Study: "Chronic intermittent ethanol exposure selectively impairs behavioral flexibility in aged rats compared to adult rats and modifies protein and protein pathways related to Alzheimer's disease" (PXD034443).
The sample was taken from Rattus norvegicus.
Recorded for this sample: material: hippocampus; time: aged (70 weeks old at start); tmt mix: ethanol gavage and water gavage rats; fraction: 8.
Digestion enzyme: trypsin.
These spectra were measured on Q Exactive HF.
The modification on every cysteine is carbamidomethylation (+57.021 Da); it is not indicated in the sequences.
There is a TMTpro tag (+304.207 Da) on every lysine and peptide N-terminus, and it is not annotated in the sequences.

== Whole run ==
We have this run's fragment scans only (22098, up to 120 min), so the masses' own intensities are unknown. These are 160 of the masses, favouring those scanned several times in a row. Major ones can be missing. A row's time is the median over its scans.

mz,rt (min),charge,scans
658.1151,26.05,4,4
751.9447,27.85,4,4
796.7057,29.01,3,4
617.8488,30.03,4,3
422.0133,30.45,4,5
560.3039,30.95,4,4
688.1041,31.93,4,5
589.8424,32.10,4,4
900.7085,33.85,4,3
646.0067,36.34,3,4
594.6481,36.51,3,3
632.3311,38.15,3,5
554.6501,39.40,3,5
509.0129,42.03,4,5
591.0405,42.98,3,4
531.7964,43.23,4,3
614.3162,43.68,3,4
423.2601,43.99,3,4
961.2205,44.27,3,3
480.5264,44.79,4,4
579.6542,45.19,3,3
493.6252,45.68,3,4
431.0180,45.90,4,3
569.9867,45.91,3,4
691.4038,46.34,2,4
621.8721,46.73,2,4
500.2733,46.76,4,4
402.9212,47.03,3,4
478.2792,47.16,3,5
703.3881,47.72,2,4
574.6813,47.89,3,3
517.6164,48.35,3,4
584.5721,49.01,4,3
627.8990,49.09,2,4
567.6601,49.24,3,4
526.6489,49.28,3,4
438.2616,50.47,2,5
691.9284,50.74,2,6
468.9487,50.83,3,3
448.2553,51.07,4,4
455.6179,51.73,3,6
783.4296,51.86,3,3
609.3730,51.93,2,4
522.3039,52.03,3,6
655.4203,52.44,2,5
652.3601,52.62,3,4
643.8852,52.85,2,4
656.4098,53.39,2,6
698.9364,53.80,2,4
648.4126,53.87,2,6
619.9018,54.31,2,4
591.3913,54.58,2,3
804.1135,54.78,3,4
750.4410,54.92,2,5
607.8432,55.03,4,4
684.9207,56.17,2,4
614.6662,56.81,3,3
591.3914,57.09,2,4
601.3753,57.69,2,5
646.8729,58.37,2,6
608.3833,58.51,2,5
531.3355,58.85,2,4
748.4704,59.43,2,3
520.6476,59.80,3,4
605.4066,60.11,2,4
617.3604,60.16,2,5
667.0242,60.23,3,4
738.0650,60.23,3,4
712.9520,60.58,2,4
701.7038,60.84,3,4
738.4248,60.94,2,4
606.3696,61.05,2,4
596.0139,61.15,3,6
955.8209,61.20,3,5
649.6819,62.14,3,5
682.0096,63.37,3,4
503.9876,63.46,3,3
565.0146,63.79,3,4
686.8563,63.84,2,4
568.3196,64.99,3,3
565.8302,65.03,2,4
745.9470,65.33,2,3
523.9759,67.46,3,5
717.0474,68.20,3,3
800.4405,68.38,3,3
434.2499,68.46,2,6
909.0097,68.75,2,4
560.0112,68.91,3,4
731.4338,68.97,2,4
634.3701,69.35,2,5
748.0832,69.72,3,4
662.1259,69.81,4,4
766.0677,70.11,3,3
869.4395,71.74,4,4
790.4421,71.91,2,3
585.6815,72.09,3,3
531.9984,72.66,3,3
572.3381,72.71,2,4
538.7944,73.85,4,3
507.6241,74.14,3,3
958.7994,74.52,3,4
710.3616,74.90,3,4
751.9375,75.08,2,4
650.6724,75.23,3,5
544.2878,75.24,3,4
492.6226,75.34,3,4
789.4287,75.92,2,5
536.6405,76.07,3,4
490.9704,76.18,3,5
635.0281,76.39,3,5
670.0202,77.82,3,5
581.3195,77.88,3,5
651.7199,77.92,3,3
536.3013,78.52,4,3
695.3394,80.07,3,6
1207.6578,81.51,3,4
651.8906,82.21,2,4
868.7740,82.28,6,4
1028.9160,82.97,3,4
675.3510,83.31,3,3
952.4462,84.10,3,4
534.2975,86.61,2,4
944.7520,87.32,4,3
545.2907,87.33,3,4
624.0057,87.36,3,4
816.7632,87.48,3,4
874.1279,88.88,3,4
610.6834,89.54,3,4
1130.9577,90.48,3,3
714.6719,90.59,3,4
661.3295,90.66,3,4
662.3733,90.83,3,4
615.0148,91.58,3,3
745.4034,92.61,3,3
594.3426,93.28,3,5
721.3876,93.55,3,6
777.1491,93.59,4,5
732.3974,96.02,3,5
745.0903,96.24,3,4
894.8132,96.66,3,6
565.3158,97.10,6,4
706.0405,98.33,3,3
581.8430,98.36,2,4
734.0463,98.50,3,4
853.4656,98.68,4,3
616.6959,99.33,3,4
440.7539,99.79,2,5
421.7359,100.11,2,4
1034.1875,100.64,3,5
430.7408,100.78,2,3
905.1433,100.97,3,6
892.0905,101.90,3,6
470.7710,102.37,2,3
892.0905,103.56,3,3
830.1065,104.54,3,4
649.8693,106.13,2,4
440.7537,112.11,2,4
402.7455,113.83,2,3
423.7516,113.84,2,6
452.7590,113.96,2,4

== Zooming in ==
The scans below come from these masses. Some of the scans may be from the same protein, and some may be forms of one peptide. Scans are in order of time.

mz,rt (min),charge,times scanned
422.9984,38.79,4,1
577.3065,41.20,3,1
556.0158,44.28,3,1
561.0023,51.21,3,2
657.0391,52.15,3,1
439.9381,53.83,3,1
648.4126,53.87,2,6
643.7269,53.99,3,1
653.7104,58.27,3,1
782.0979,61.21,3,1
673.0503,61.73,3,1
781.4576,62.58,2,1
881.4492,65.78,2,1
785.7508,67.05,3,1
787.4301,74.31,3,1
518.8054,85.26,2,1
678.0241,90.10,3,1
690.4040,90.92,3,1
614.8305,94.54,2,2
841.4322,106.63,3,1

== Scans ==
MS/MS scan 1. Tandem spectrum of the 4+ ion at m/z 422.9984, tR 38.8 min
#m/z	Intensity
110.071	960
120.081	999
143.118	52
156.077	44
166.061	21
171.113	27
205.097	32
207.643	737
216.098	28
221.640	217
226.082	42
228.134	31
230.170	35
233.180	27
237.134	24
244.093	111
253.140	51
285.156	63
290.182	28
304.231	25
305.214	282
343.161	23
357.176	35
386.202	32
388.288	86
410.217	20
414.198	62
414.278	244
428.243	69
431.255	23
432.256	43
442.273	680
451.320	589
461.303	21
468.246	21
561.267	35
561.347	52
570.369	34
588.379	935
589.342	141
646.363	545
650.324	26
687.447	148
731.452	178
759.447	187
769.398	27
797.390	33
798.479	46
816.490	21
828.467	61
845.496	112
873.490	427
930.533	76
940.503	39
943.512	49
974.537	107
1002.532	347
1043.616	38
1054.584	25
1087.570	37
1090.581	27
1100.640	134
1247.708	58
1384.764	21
Explained peaks: Imm-F = 120.081 | Imm-H = 110.071 | y2 = 588.379 | b1 = 442.273 | y1 = 451.320 | b3 = 646.363 | b5 = 873.490 | b6 = 1002.532 | cleaved tag = 305.214 | a1 = 414.278 | b1++ = 221.640 | b4 = 759.447 | a4 = 731.452 | y3 = 687.447 | b2 = 589.342 | y7 = 1100.640 | a5 = 845.496 | NE internal = 244.093 | a6 = 974.537 | y5 = 930.533 | b5-H2O++ = 428.243 | GLN internal = 285.156 | GLNE internal = 414.198 | y8 = 1247.708 | GL-CO internal = 143.118 | a2 = 561.347 | y4-H2O = 798.479 | NE-H2O internal = 226.082 | y6 = 1043.616 | LNE internal = 357.176 | y2-H2O = 570.369 | FG internal = 205.097 | LN internal = 228.134 | NE-CO internal = 216.098 | GL internal = 171.113 | VH internal = 237.134 | NEV internal = 343.161 | y4 = 816.490
Peptide call: HFGLNEVHK
P(correct): 99%
From: DENN domain containing 4B (Dennd4b, F1LTT7)

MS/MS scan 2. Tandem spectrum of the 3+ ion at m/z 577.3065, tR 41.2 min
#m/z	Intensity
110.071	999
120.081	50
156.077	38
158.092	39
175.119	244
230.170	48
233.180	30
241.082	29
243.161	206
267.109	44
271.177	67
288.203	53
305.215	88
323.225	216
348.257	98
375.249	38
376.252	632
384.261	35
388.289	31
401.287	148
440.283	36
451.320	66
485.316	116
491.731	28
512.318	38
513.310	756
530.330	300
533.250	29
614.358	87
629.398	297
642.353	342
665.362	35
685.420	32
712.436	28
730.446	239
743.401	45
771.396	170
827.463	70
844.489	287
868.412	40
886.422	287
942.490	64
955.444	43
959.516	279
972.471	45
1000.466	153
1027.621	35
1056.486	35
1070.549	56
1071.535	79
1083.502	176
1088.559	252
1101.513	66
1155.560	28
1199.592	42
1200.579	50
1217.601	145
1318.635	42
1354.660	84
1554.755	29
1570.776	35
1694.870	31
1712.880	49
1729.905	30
Explained peaks: Imm-H = 110.071 | b2 = 513.310 | b1 = 376.252 | b3 = 642.353 | y4 = 530.330 | y5 = 629.398 | b5 = 886.422 | y7 = 844.489 | y8 = 959.516 | y9 = 1088.559 | y1 = 175.119 | y6 = 730.446 | b7-H2O = 1083.502 | b4 = 771.396 | b6 = 1000.466 | y3 = 401.287 | y10 = 1217.601 | a2 = 485.316 | a1 = 348.257 | cleaved tag = 305.215 | a3 = 614.358 | y11 = 1354.660 | y9-NH3 = 1071.535 | y7-NH3 = 827.463 | y2-NH3 = 271.177 | b7 = 1101.513 | y8-NH3 = 942.490 | y9-H2O = 1070.549 | y2 = 288.203 | b8 = 1200.579 | a6 = 972.471 | a4 = 743.401 | HE internal = 267.109 | y10-H2O = 1199.592 | b5-H2O = 868.412 | y1-NH3 = 158.092 | y4-H2O = 512.318 | y3-NH3 = 384.261 | prec = 1729.905 | y6-H2O = 712.436 | b6-H2O++ = 491.731
Peptide call: AHEEDNTVELLR
P(correct): 99%
From: N-acetylaspartate synthetase (Nat8l, D3ZVU9)

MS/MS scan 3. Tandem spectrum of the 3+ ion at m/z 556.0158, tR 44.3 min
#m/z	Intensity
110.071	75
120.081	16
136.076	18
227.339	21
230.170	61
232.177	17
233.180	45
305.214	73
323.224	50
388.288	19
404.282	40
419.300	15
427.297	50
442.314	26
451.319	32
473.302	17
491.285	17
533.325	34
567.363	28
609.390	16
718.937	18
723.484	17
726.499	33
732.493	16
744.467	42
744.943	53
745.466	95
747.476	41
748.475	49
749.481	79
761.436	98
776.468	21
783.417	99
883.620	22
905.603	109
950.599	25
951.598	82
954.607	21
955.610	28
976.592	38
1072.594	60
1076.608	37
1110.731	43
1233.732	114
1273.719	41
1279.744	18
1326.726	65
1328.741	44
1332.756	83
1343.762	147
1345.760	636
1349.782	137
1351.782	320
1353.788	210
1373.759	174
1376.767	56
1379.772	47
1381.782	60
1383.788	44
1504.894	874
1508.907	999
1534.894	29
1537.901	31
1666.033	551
Explained peaks: -
Peptide call: unassigned

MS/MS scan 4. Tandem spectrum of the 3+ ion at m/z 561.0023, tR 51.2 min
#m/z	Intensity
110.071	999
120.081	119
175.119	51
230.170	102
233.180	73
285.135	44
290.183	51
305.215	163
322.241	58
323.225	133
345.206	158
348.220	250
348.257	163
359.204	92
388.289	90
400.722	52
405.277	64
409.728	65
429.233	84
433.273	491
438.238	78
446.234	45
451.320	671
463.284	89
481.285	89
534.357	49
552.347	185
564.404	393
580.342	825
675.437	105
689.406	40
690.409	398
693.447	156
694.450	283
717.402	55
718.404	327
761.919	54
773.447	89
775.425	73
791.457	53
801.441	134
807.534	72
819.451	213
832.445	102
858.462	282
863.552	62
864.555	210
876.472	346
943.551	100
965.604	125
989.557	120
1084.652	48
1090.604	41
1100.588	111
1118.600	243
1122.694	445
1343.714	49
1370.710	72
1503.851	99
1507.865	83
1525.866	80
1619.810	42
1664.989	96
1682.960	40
Explained peaks: Imm-H = 110.071 | b2 = 580.342 | y1 = 451.320 | b1 = 433.273 | y2 = 564.404 | a2 = 552.347 | cleaved tag = 305.215 | y3 = 693.447 | Imm-F = 120.081 | y3-H2O = 675.437 | b3++ = 359.204 | b5-H2O++ = 429.233 | b5++ = 438.238 | b4++ = 409.728 | a1 = 405.277 | y5 = 863.552 | b3 = 717.402 | b4-H2O++ = 400.722 | FH internal = 285.135 | a3 = 689.406
Peptide call: QFHTGIEIK
P(correct): 99%
From: Protein argonaute-2 (Ago2, Q9QZ81)

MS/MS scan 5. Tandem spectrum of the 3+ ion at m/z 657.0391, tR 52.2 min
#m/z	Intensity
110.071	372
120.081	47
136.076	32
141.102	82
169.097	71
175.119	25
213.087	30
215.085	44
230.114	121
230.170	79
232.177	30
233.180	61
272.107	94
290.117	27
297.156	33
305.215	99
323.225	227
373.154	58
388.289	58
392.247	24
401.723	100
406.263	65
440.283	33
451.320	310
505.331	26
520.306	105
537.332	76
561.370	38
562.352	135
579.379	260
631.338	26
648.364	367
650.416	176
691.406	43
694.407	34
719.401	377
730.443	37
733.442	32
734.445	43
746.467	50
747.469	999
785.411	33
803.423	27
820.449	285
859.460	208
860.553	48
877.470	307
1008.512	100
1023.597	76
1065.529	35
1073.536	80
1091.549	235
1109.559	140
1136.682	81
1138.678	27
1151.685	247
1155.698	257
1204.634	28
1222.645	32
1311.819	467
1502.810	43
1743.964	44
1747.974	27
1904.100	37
Explained peaks: y4 = 747.469 | b4 = 719.401 | b3 = 648.364 | y1 = 451.320 | b6 = 877.470 | b5 = 820.449 | y2 = 579.379 | b8-H2O = 1091.549 | b6-H2O = 859.460 | y3 = 650.416 | b8 = 1109.559 | y2-NH3 = 562.352 | ATG internal = 230.114 | b2 = 520.306 | b7 = 1008.512 | cleaved tag = 305.215 | TGM-H2O internal = 272.107 | PA-CO internal = 141.102 | PA internal = 169.097 | b1 = 406.263 | y5 = 860.553 | a4 = 691.406 | y2-H2O = 561.370 | y4-NH3 = 730.443 | PAQ internal = 297.156 | b9 = 1222.645 | b9-H2O = 1204.634 | TGM internal = 290.117 | b5-NH3 = 803.423 | b3-NH3 = 631.338
Peptide call: TNQATGMTLPAQK
P(correct): 99%
From: RNA helicase (Rig1, A0A8I6GKW7)

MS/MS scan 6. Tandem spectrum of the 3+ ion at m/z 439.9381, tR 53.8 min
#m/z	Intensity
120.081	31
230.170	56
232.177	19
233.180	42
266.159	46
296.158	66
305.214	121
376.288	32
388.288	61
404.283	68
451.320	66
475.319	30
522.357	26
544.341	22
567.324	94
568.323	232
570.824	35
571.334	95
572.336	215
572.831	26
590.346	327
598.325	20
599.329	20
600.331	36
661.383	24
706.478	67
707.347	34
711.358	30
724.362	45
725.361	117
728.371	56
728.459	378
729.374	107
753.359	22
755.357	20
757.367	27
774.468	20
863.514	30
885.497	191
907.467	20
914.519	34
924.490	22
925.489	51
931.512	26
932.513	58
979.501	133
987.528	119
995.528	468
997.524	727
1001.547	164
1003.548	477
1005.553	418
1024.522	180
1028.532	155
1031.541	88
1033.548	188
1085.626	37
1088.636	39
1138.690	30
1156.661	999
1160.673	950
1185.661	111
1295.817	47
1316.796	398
Explained peaks: -
Peptide call: unknown

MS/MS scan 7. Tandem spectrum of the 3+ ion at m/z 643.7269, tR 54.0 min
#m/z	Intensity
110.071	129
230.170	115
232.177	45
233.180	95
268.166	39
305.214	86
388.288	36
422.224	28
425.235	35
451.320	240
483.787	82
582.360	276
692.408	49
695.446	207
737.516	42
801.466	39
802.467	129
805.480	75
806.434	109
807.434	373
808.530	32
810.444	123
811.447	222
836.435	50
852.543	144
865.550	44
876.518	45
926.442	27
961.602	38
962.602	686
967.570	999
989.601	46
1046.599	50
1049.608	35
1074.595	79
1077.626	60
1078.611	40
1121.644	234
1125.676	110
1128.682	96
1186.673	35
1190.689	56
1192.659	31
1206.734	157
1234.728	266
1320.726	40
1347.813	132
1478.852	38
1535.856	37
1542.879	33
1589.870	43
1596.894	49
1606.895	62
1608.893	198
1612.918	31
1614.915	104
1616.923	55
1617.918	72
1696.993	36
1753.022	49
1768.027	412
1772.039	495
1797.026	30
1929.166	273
Explained peaks: b3 = 967.570 | y6 = 962.602 | y2 = 582.360 | prec = 1929.166 | b6 = 1234.728 | y1 = 451.320 | b5 = 1121.644 | y3 = 695.446 | a6 = 1206.734 | b2 = 852.543 | b7 = 1347.813 | cleaved tag = 305.214 | y7 = 1077.626 | y5 = 865.550 | b1 = 737.516 | PGI internal = 268.166 | b8 = 1478.852 | y4 = 808.530 | y8 = 1192.659
Peptide call: KDDPGIIMK
P(correct): 99%
From: FGFR1 oncogene partner 2 homolog (Fgfr1op2, Q6TA25)

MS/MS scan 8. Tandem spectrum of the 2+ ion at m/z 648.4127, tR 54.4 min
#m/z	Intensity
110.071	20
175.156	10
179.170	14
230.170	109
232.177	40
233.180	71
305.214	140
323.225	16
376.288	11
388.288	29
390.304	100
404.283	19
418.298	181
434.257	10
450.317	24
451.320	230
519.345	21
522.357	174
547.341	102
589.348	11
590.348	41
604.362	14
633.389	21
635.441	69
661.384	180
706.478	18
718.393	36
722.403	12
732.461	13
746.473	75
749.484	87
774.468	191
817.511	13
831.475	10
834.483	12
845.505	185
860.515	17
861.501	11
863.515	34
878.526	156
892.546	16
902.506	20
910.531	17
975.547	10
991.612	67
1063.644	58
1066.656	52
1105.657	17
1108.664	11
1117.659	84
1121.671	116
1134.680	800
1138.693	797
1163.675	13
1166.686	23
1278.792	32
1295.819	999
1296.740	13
Explained peaks: prec = 1295.819 | y1 = 451.320 | b5 = 774.468 | b6 = 845.505 | b4 = 661.384 | y2 = 522.357 | cleaved tag = 305.214 | a5 = 746.473 | y3 = 635.441 | b3 = 590.348 | a4 = 633.389 | b1 = 404.283 | y4 = 706.478 | y6 = 892.546 | a6 = 817.511 | a1 = 376.288
Peptide call: VADALAK
P(correct): 99%
From: Hemoglobin subunit alpha-1/2 (Hba1, P01946) (or a close relative)

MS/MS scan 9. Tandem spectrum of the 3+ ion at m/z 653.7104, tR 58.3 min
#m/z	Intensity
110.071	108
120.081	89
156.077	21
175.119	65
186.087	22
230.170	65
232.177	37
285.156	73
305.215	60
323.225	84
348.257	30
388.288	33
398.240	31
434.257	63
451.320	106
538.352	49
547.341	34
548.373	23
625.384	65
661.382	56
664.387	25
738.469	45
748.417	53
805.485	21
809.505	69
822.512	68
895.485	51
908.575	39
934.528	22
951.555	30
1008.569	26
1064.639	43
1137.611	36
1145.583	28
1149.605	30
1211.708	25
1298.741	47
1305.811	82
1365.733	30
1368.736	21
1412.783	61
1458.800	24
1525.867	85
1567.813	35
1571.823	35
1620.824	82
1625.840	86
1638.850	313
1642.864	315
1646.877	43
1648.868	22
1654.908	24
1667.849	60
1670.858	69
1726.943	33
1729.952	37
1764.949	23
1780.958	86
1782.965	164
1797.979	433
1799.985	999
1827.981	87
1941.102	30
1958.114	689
Explained peaks: Imm-F = 120.081 | y10 = 1525.867 | y4 = 822.512 | y1 = 175.119 | b1 = 434.257 | y9 = 1412.783 | cleaved tag = 305.215 | b3 = 661.382 | b4 = 748.417 | b5 = 895.485 | y8 = 1298.741 | y6 = 1064.639 | b7 = 1137.611 | b2 = 547.341 | y5 = 951.555 | b6 = 1008.569 | y7 = 1211.708 | y5-NH3 = 934.528 | y4-NH3 = 805.485
Peptide call: ELNSFLESQKR
P(correct): 99%
From: Serine/threonine-protein kinase TAO1 (Taok1, O88664)

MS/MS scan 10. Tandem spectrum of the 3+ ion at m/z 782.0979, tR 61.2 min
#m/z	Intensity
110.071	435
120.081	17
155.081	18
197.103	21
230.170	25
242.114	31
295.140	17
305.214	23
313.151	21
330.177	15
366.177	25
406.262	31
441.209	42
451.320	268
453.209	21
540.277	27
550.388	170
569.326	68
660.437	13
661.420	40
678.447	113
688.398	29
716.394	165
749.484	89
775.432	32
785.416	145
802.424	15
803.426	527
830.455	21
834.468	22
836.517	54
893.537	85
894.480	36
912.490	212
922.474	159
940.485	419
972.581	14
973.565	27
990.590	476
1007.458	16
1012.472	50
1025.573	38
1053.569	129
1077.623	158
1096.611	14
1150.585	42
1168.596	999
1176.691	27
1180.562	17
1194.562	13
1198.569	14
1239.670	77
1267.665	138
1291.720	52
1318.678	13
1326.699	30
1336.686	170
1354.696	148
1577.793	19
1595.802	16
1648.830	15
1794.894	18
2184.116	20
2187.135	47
Explained peaks: b7 = 1168.596 | b4 = 803.426 | y7 = 990.590 | Imm-H = 110.071 | b5 = 940.485 | y1 = 451.320 | a5 = 912.490 | b9-H2O = 1336.686 | y2 = 550.388 | b3 = 716.394 | b5-H2O = 922.474 | y8 = 1077.623 | b9 = 1354.696 | b4-H2O = 785.416 | b8 = 1267.665 | b6 = 1053.569 | y3 = 678.447 | y4 = 749.484 | y6 = 893.537 | a8 = 1239.670 | b2 = 569.326 | y5 = 836.517 | y10 = 1291.720 | PGSAQ internal = 441.209 | b7-H2O = 1150.585 | y3-NH3 = 661.420 | a6 = 1025.573 | a4 = 775.432 | b1 = 406.262 | SPG internal = 242.114 | a9 = 1326.699 | a3 = 688.398 | y7-NH3 = 973.565 | PGSAQV internal = 540.277 | y9 = 1176.691 | HID internal = 366.177 | cleaved tag = 305.214 | SHID internal = 453.209 | PGSA internal = 313.151 | b12-H2O = 1577.793 | PG internal = 155.081 | b14 = 1794.894 | Imm-F = 120.081 | b12 = 1595.802 | b13-H2O = 1648.830 | y7-H2O = 972.581 | y3-H2O = 660.437
Peptide call: TYFSHIDVSPGSAQVK
P(correct): 99%
From: Hemoglobin subunit alpha-1/2 (Hba1, P01946) (or a close relative)

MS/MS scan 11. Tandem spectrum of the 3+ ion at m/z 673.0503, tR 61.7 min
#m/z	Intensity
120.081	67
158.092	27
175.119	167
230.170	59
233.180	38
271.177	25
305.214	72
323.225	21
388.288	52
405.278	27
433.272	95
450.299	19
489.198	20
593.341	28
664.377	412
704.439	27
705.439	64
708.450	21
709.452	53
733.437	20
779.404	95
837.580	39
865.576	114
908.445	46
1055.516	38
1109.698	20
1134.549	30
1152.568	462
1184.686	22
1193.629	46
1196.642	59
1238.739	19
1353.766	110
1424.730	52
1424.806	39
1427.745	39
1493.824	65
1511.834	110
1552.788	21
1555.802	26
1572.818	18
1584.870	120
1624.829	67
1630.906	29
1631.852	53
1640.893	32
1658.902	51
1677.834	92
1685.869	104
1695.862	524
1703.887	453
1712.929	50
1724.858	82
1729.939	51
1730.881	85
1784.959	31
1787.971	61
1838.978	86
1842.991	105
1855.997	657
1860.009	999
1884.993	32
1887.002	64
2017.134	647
Explained peaks: prec = 2017.134 | y10 = 1152.568 | y6 = 664.377 | y1 = 175.119 | y11 = 1584.870 | b2 = 865.576 | b6 = 1353.766 | b8 = 1511.834 | b1 = 433.272 | y7 = 779.404 | cleaved tag = 305.214 | Imm-F = 120.081 | b8-H2O = 1493.824 | b10 = 1729.939 | b9 = 1658.902 | y8 = 908.445 | b7 = 1424.806 | a2 = 837.580 | y9 = 1055.516 | b9-H2O = 1640.893 | y10-H2O = 1134.549 | a9 = 1630.906 | y5 = 593.341 | y1-NH3 = 158.092 | a1 = 405.278 | y2-NH3 = 271.177 | b4 = 1109.698 | PFED internal = 489.198 | b5 = 1238.739
Peptide call: QKPFEDASFALR
P(correct): 99%
From: Peptidyl-prolyl cis-trans isomerase (Pin1, B0BNL2)

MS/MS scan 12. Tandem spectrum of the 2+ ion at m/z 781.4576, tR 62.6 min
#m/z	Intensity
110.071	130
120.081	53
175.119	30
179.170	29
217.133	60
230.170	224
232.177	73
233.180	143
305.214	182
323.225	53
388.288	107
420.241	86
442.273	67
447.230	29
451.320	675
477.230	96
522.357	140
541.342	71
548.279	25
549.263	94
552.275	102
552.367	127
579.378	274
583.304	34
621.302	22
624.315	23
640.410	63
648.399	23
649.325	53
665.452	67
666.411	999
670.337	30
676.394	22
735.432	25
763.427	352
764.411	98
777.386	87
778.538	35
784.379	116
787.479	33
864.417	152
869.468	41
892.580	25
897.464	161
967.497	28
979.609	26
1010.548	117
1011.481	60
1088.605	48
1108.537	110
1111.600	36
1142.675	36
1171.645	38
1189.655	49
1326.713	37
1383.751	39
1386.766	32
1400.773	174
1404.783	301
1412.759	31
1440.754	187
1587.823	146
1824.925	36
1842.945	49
Explained peaks: y1 = 451.320 | cleaved tag = 305.214 | b5 = 897.464 | y2 = 552.367 | b6 = 1010.548 | b4 = 784.379 | b1 = 420.241 | y3 = 665.452 | a5 = 869.468 | y7 = 1142.675 | b7 = 1111.600 | y4 = 778.538 | b2 = 583.304 | b3 = 670.337 | y6 = 979.609 | y5 = 892.580
Peptide call: DYSNLITK
P(correct): 99%
From: Phospholipase D2 (Pld2, P70498)
Probable co-eluting peptide: HVVFTAETHNFPTGVAPFSGATTGTGGR, charge 4, m/z 780.90; its peaks: y1 = 175.119 | y5 = 447.230 | b2 = 541.342 | y6 = 548.279 | b3 = 640.410 | y7 = 649.325 | y9 = 777.386 | b4 = 787.479 | y10 = 864.417 | y11 = 1011.481 | b7 = 1088.605 | y12 = 1108.537 | b8 = 1189.655 | b9 = 1326.713 | b10 = 1440.754 | b11 = 1587.823 | b14 = 1842.945

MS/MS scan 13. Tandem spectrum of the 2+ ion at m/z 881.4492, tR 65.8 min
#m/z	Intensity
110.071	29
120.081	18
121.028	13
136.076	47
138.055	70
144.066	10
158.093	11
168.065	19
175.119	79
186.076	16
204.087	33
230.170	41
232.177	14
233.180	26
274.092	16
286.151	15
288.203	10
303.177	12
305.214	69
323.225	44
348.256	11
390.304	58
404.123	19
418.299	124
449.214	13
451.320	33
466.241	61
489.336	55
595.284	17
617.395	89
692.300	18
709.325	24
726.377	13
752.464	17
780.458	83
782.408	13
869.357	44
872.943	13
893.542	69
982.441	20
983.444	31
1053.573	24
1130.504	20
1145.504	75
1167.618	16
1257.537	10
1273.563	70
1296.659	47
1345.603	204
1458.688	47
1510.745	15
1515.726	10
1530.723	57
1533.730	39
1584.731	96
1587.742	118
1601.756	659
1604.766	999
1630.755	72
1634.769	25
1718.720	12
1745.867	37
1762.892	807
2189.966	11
Explained peaks: b1 = 418.299 | b3 = 617.395 | b4 = 780.458 | y1 = 175.119 | y8 = 1145.504 | y9 = 1273.563 | b5 = 893.542 | cleaved tag = 305.214 | y3 = 466.241 | a1 = 390.304 | b2 = 489.336 | Imm-Y = 136.076 | b8 = 1296.659 | y6 = 869.357 | b6 = 1053.573 | y5 = 709.325 | y7 = 982.441 | CNE internal = 404.123 | y5-NH3 = 692.300 | y4 = 595.284 | a4 = 752.464 | b7 = 1167.618 | y2-NH3 = 286.151 | y3-NH3 = 449.214 | prec-NH3++ = 872.943 | y2 = 303.177 | y1-NH3 = 158.093
Peptide call: LAQYLCNEYQR
P(correct): 99%
From: Carboxypeptidase E (Cpe, P15087)

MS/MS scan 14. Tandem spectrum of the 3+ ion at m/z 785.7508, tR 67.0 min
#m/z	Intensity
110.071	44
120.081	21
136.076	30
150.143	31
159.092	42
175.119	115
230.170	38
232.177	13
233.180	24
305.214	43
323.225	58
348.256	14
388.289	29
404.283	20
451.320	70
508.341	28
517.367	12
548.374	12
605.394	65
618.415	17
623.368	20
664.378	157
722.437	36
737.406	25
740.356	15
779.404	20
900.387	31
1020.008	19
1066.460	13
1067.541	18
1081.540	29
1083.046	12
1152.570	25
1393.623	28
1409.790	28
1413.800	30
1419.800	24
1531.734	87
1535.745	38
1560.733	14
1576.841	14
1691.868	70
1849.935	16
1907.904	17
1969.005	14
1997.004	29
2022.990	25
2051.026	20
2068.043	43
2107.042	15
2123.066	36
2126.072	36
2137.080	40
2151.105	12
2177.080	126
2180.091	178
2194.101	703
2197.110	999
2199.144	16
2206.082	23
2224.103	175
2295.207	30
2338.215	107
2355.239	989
Explained peaks: prec = 2355.239 | y6 = 664.378 | y1 = 175.119 | b9 = 1691.868 | cleaved tag = 305.214 | b13 = 2068.043 | b12 = 1997.004 | Imm-F = 120.081 | b13-NH3 = 2051.026 | y7 = 779.404 | b11 = 1849.935 | b8 = 1576.841 | a12 = 1969.005
Peptide call: GQMQKPFEDASFALR and a sodium ion in place of a proton (+21.982 Da), position not fixed by the fragments
P(correct): 40%
From: Peptidyl-prolyl cis-trans isomerase (Pin1, B0BNL2), if the peptide is right

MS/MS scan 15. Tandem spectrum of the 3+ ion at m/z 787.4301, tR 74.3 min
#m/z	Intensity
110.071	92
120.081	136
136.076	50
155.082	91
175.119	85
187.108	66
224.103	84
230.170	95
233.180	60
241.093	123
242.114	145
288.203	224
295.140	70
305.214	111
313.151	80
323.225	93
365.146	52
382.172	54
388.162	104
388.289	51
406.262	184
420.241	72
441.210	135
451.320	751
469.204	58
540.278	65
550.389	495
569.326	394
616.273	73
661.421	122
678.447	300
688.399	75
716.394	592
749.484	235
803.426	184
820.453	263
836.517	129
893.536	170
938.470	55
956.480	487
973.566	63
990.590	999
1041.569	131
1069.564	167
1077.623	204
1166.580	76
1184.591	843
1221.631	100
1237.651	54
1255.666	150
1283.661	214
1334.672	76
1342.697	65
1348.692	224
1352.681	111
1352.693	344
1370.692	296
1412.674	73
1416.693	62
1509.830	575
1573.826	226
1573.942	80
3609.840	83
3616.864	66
Against scan 10, the neutral mass is about 16.00 Da heavier. Shared peaks include scan 10's y1, y2, y3, y4, y5, y6, y7 and y8. Moved by the same mass: that scan's b5 to 956.480, b6 to 1069.564, b7 to 1184.591, b8 to 1283.661, b9 to 1370.692.
Explained peaks: y7 = 990.590 | b7 = 1184.591 | y1 = 451.320 | b3 = 716.394 | y2 = 550.389 | b5 = 956.480 | b2 = 569.326 | y3 = 678.447 | b9 = 1370.692 | y4 = 749.484 | b8 = 1283.661 | y8 = 1077.623 | b1 = 406.262 | b4 = 803.426 | y6 = 893.536 | b6 = 1069.564 | a8 = 1255.666 | SPG internal = 242.114 | Imm-F = 120.081 | PGSAQ internal = 441.210 | a6 = 1041.569 | y5 = 836.517 | SH[+15.9949] internal = 241.093 | y3-NH3 = 661.421 | cleaved tag = 305.214 | b9-H2O = 1352.681 | FSH[+15.9949] internal = 388.162 | Imm-H = 110.071 | PG internal = 155.082 | SPG-H2O internal = 224.103 | PGSA internal = 313.151 | b7-H2O = 1166.580 | a3 = 688.399 | VS internal = 187.108 | a9 = 1342.697 | PGSAQV internal = 540.278 | y7-NH3 = 973.566 | SH[+15.9949]ID internal = 469.204 | b5-H2O = 938.470 | H[+15.9949]ID internal = 382.172 | Imm-Y = 136.076
Peptide call: TYFSH[+15.9949]IDVSPGSAQVK
P(correct): 90%
From: Hemoglobin subunit alpha-1/2 (Hba1, P01946) (or a close relative)

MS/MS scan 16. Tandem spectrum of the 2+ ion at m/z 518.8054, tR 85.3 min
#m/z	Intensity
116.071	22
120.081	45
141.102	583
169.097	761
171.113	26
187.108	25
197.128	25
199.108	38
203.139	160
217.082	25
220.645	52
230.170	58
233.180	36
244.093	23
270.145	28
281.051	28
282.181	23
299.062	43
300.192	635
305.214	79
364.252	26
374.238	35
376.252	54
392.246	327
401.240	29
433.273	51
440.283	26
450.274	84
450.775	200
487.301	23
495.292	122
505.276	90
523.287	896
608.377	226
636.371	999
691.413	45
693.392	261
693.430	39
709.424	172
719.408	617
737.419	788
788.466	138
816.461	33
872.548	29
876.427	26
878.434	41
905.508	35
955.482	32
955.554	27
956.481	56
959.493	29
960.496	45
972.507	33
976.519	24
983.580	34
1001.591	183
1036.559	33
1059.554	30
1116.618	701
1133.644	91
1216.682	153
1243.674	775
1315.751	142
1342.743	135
Explained peaks: b3 = 636.371 | b2 = 523.287 | b4 = 737.419 | PA internal = 169.097 | y3 = 300.192 | b4-H2O = 719.408 | PA-CO internal = 141.102 | b1 = 392.246 | a3 = 608.377 | a4 = 709.424 | y2 = 203.139 | a2 = 495.292 | b2-H2O = 505.276 | cleaved tag = 305.214 | TP internal = 199.108 | b6 = 905.508 | b5-H2O = 816.461 | y4 = 401.240 | TPA internal = 270.145 | TP-CO internal = 171.113 | a1 = 364.252 | y3-H2O = 282.181
Peptide call: SMLTPAL
P(correct): 99%
From: Serine hydrolase RBBP9 (Rbbp9, O88350)

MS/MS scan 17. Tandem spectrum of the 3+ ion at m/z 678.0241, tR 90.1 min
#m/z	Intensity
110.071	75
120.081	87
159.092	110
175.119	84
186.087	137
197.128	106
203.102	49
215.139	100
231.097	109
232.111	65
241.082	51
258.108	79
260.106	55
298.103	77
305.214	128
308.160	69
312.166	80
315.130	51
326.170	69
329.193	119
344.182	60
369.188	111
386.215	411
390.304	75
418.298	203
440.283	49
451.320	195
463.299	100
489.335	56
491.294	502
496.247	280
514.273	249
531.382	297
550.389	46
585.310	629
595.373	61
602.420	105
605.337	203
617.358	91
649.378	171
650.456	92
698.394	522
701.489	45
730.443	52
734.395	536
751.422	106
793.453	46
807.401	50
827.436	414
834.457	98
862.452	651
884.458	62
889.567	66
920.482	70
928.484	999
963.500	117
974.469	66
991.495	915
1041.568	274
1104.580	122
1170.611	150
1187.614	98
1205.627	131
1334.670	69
Explained peaks: y9 = 928.484 | b5 = 991.495 | b4 = 862.452 | y6 = 585.310 | b3 = 734.395 | y7 = 698.394 | b1 = 491.294 | y8 = 827.436 | y4 = 386.215 | y10 = 1041.568 | y5 = 514.273 | a2 = 649.378 | y11 = 1170.611 | GQ internal = 186.087 | b7 = 1205.627 | cleaved tag = 305.214 | b6 = 1104.580 | y3 = 329.193 | a5 = 963.500 | y4-NH3 = 369.188 | Imm-W = 159.092 | TE internal = 231.097 | IT-H2O internal = 197.128 | a1 = 463.299 | IT internal = 215.139 | a4 = 834.457 | b7-H2O = 1187.614 | y1 = 175.119 | y3-NH3 = 312.166 | QE internal = 258.108 | b8 = 1334.670 | EIT-H2O internal = 326.170 | b5-NH3 = 974.469 | EIT internal = 344.182 | GQE internal = 315.130 | TE-CO internal = 203.102
Peptide call: WWGQEITELAQGPGR
P(correct): 99%
From: Phospholipase D2 (Pld2, P70498)

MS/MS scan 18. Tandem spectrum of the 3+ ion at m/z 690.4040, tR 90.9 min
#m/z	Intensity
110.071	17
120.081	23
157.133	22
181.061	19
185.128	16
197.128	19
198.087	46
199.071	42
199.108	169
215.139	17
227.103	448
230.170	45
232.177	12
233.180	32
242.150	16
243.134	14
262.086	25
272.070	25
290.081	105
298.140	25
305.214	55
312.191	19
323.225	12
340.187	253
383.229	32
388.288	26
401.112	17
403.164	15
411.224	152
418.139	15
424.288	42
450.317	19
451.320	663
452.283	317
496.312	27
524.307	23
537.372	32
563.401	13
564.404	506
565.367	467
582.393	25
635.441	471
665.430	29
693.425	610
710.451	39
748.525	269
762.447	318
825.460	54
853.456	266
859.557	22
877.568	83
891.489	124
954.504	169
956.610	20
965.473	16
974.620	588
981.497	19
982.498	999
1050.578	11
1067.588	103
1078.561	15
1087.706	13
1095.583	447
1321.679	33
Explained peaks: b5 = 982.498 | y1 = 451.320 | b3 = 693.425 | y6 = 974.620 | y2 = 564.404 | y3 = 635.441 | b2 = 565.367 | PE internal = 227.103 | b6 = 1095.583 | b1 = 452.283 | y4 = 748.525 | b4 = 853.456 | EIP internal = 340.187 | a5 = 954.504 | PE-CO internal = 199.108 | PELA internal = 411.224 | CE internal = 290.081 | a6 = 1067.588 | y5 = 877.568 | cleaved tag = 305.214 | a4 = 825.460 | a1 = 424.288 | b8 = 1321.679 | a2 = 537.372 | a3 = 665.430 | CE-CO internal = 262.086 | CE-H2O internal = 272.070 | PELAI internal = 524.307 | Imm-F = 120.081 | LA-CO internal = 157.133 | y5-H2O = 859.557 | y6-H2O = 956.610 | EI-CO internal = 215.139 | b5-NH3 = 965.473 | LA internal = 185.128 | IQ internal = 242.150 | b6-NH3 = 1078.561 | QCE internal = 418.139 | CEI internal = 403.164 | EI internal = 243.134 | y7 = 1087.706
Peptide call: FIQCEIPELAIK
P(correct): 99%
From: Solute carrier family 7 member 11 (Slc7a11, A0ABK0LY33)

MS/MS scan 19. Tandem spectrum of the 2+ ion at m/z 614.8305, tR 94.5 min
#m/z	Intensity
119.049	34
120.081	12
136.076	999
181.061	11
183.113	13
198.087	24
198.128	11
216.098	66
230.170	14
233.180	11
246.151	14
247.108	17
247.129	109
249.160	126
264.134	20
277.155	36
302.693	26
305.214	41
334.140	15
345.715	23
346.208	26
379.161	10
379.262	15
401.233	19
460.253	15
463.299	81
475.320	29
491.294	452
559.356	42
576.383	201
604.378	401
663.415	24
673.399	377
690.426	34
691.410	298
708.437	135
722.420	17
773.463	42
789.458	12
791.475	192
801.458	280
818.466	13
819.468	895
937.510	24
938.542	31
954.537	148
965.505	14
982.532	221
Explained peaks: Imm-Y = 136.076 | b4 = 819.468 | b1 = 491.294 | b2 = 604.378 | b3-H2O = 673.399 | b3 = 691.410 | b4-H2O = 801.458 | b5 = 982.532 | a2 = 576.383 | a4 = 791.475 | a5 = 954.537 | YI-CO internal = 249.160 | y2 = 247.129 | a1 = 463.299 | SQ internal = 216.098 | cleaved tag = 305.214 | YI internal = 277.155 | SQ-H2O internal = 198.087 | a3 = 663.415 | b5-NH3 = 965.505 | SQY internal = 379.161
Peptide call: WLSQYID
P(correct): 98%
From: small monomeric GTPase (Sar1a, A0A8I5ZTV6)

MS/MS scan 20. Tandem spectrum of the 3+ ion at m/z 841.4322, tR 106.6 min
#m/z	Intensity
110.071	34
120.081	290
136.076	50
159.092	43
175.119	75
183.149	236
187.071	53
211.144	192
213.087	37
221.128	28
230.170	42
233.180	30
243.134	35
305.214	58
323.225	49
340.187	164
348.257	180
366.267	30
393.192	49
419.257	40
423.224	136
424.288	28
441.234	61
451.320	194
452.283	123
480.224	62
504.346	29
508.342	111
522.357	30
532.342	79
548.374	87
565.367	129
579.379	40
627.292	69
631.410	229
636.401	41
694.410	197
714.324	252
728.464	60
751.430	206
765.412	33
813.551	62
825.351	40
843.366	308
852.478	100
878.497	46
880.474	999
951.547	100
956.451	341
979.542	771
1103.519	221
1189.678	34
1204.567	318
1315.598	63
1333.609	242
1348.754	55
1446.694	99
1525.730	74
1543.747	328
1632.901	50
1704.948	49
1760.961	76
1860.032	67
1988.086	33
Explained peaks: b5 = 880.474 | b6 = 979.542 | y8 = 956.451 | y13 = 1543.747 | y10 = 1204.567 | y7 = 843.366 | Imm-F = 120.081 | y6 = 714.324 | y11 = 1333.609 | PL-CO internal = 183.149 | y9 = 1103.519 | b4 = 751.430 | b3 = 694.410 | PL internal = 211.144 | PLE internal = 340.187 | b2 = 565.367 | b1 = 452.283 | a6 = 951.547 | a5 = 852.478 | y12 = 1446.694 | y1 = 175.119 | y13-H2O = 1525.730 | y5 = 627.292 | y11-H2O = 1315.598 | y4 = 480.224 | PLET internal = 441.234 | cleaved tag = 305.214 | EG internal = 187.071 | y3 = 393.192 | y7-H2O = 825.351 | LE internal = 243.134 | b8 = 1189.678 | a1 = 424.288
Peptide call: FLEGEVPLETFLESFSSMR
P(correct): 99%
From: Vacuolar protein sorting 37C (Yeast) (Predicted) (Vps37c, M0R461)

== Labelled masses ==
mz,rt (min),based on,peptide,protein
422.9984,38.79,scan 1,HFGLNEVHK,Dennd4b
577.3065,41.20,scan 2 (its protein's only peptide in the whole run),AHEEDNTVELLR,Nat8l (rests on one peptide)
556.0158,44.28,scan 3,no label,-
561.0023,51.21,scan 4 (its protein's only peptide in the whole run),QFHTGIEIK,Ago2 (rests on one peptide)
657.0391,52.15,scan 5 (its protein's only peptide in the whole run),TNQATGMTLPAQK,Rig1 (rests on one peptide)
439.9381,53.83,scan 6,no label,-
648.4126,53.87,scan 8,VADALAK,Hba1 (or a close relative)
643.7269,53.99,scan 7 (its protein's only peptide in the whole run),KDDPGIIMK,Fgfr1op2 (rests on one peptide)
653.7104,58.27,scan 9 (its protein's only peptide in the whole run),ELNSFLESQKR,Taok1 (rests on one peptide)
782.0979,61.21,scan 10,TYFSHIDVSPGSAQVK,Hba1 (or a close relative)
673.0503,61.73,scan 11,QKPFEDASFALR,Pin1
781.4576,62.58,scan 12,DYSNLITK,Pld2
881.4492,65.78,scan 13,LAQYLCNEYQR,Cpe
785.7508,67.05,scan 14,GQMQKPFEDASFALR with a sodium ion in place of a proton (+21.982 Da) (unlocalised) (only a guess),"Pin1, if the peptide is right"
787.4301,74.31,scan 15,TYFSH[+15.9949]IDVSPGSAQVK,Hba1 (or a close relative)
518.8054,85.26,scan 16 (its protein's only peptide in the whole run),SMLTPAL,Rbbp9 (rests on one peptide)
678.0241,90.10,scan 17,WWGQEITELAQGPGR,Pld2
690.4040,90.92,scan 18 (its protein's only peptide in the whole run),FIQCEIPELAIK,Slc7a11 (rests on one peptide)
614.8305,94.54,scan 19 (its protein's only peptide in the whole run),WLSQYID,Sar1a (rests on one peptide)
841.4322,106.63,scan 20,FLEGEVPLETFLESFSSMR,Vps37c

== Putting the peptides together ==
- Scans 8, 10 and 15: 2 peptides of Hemoglobin subunit alpha-1/2 (Hba1, P01946). These scans cover residues 42-57 and 63-69 of its 142 residues.
- Scans 12 and 17: 2 peptides of Phospholipase D2 (Pld2, P70498). These scans cover residues 301-315 and 510-517 of its 933 residues.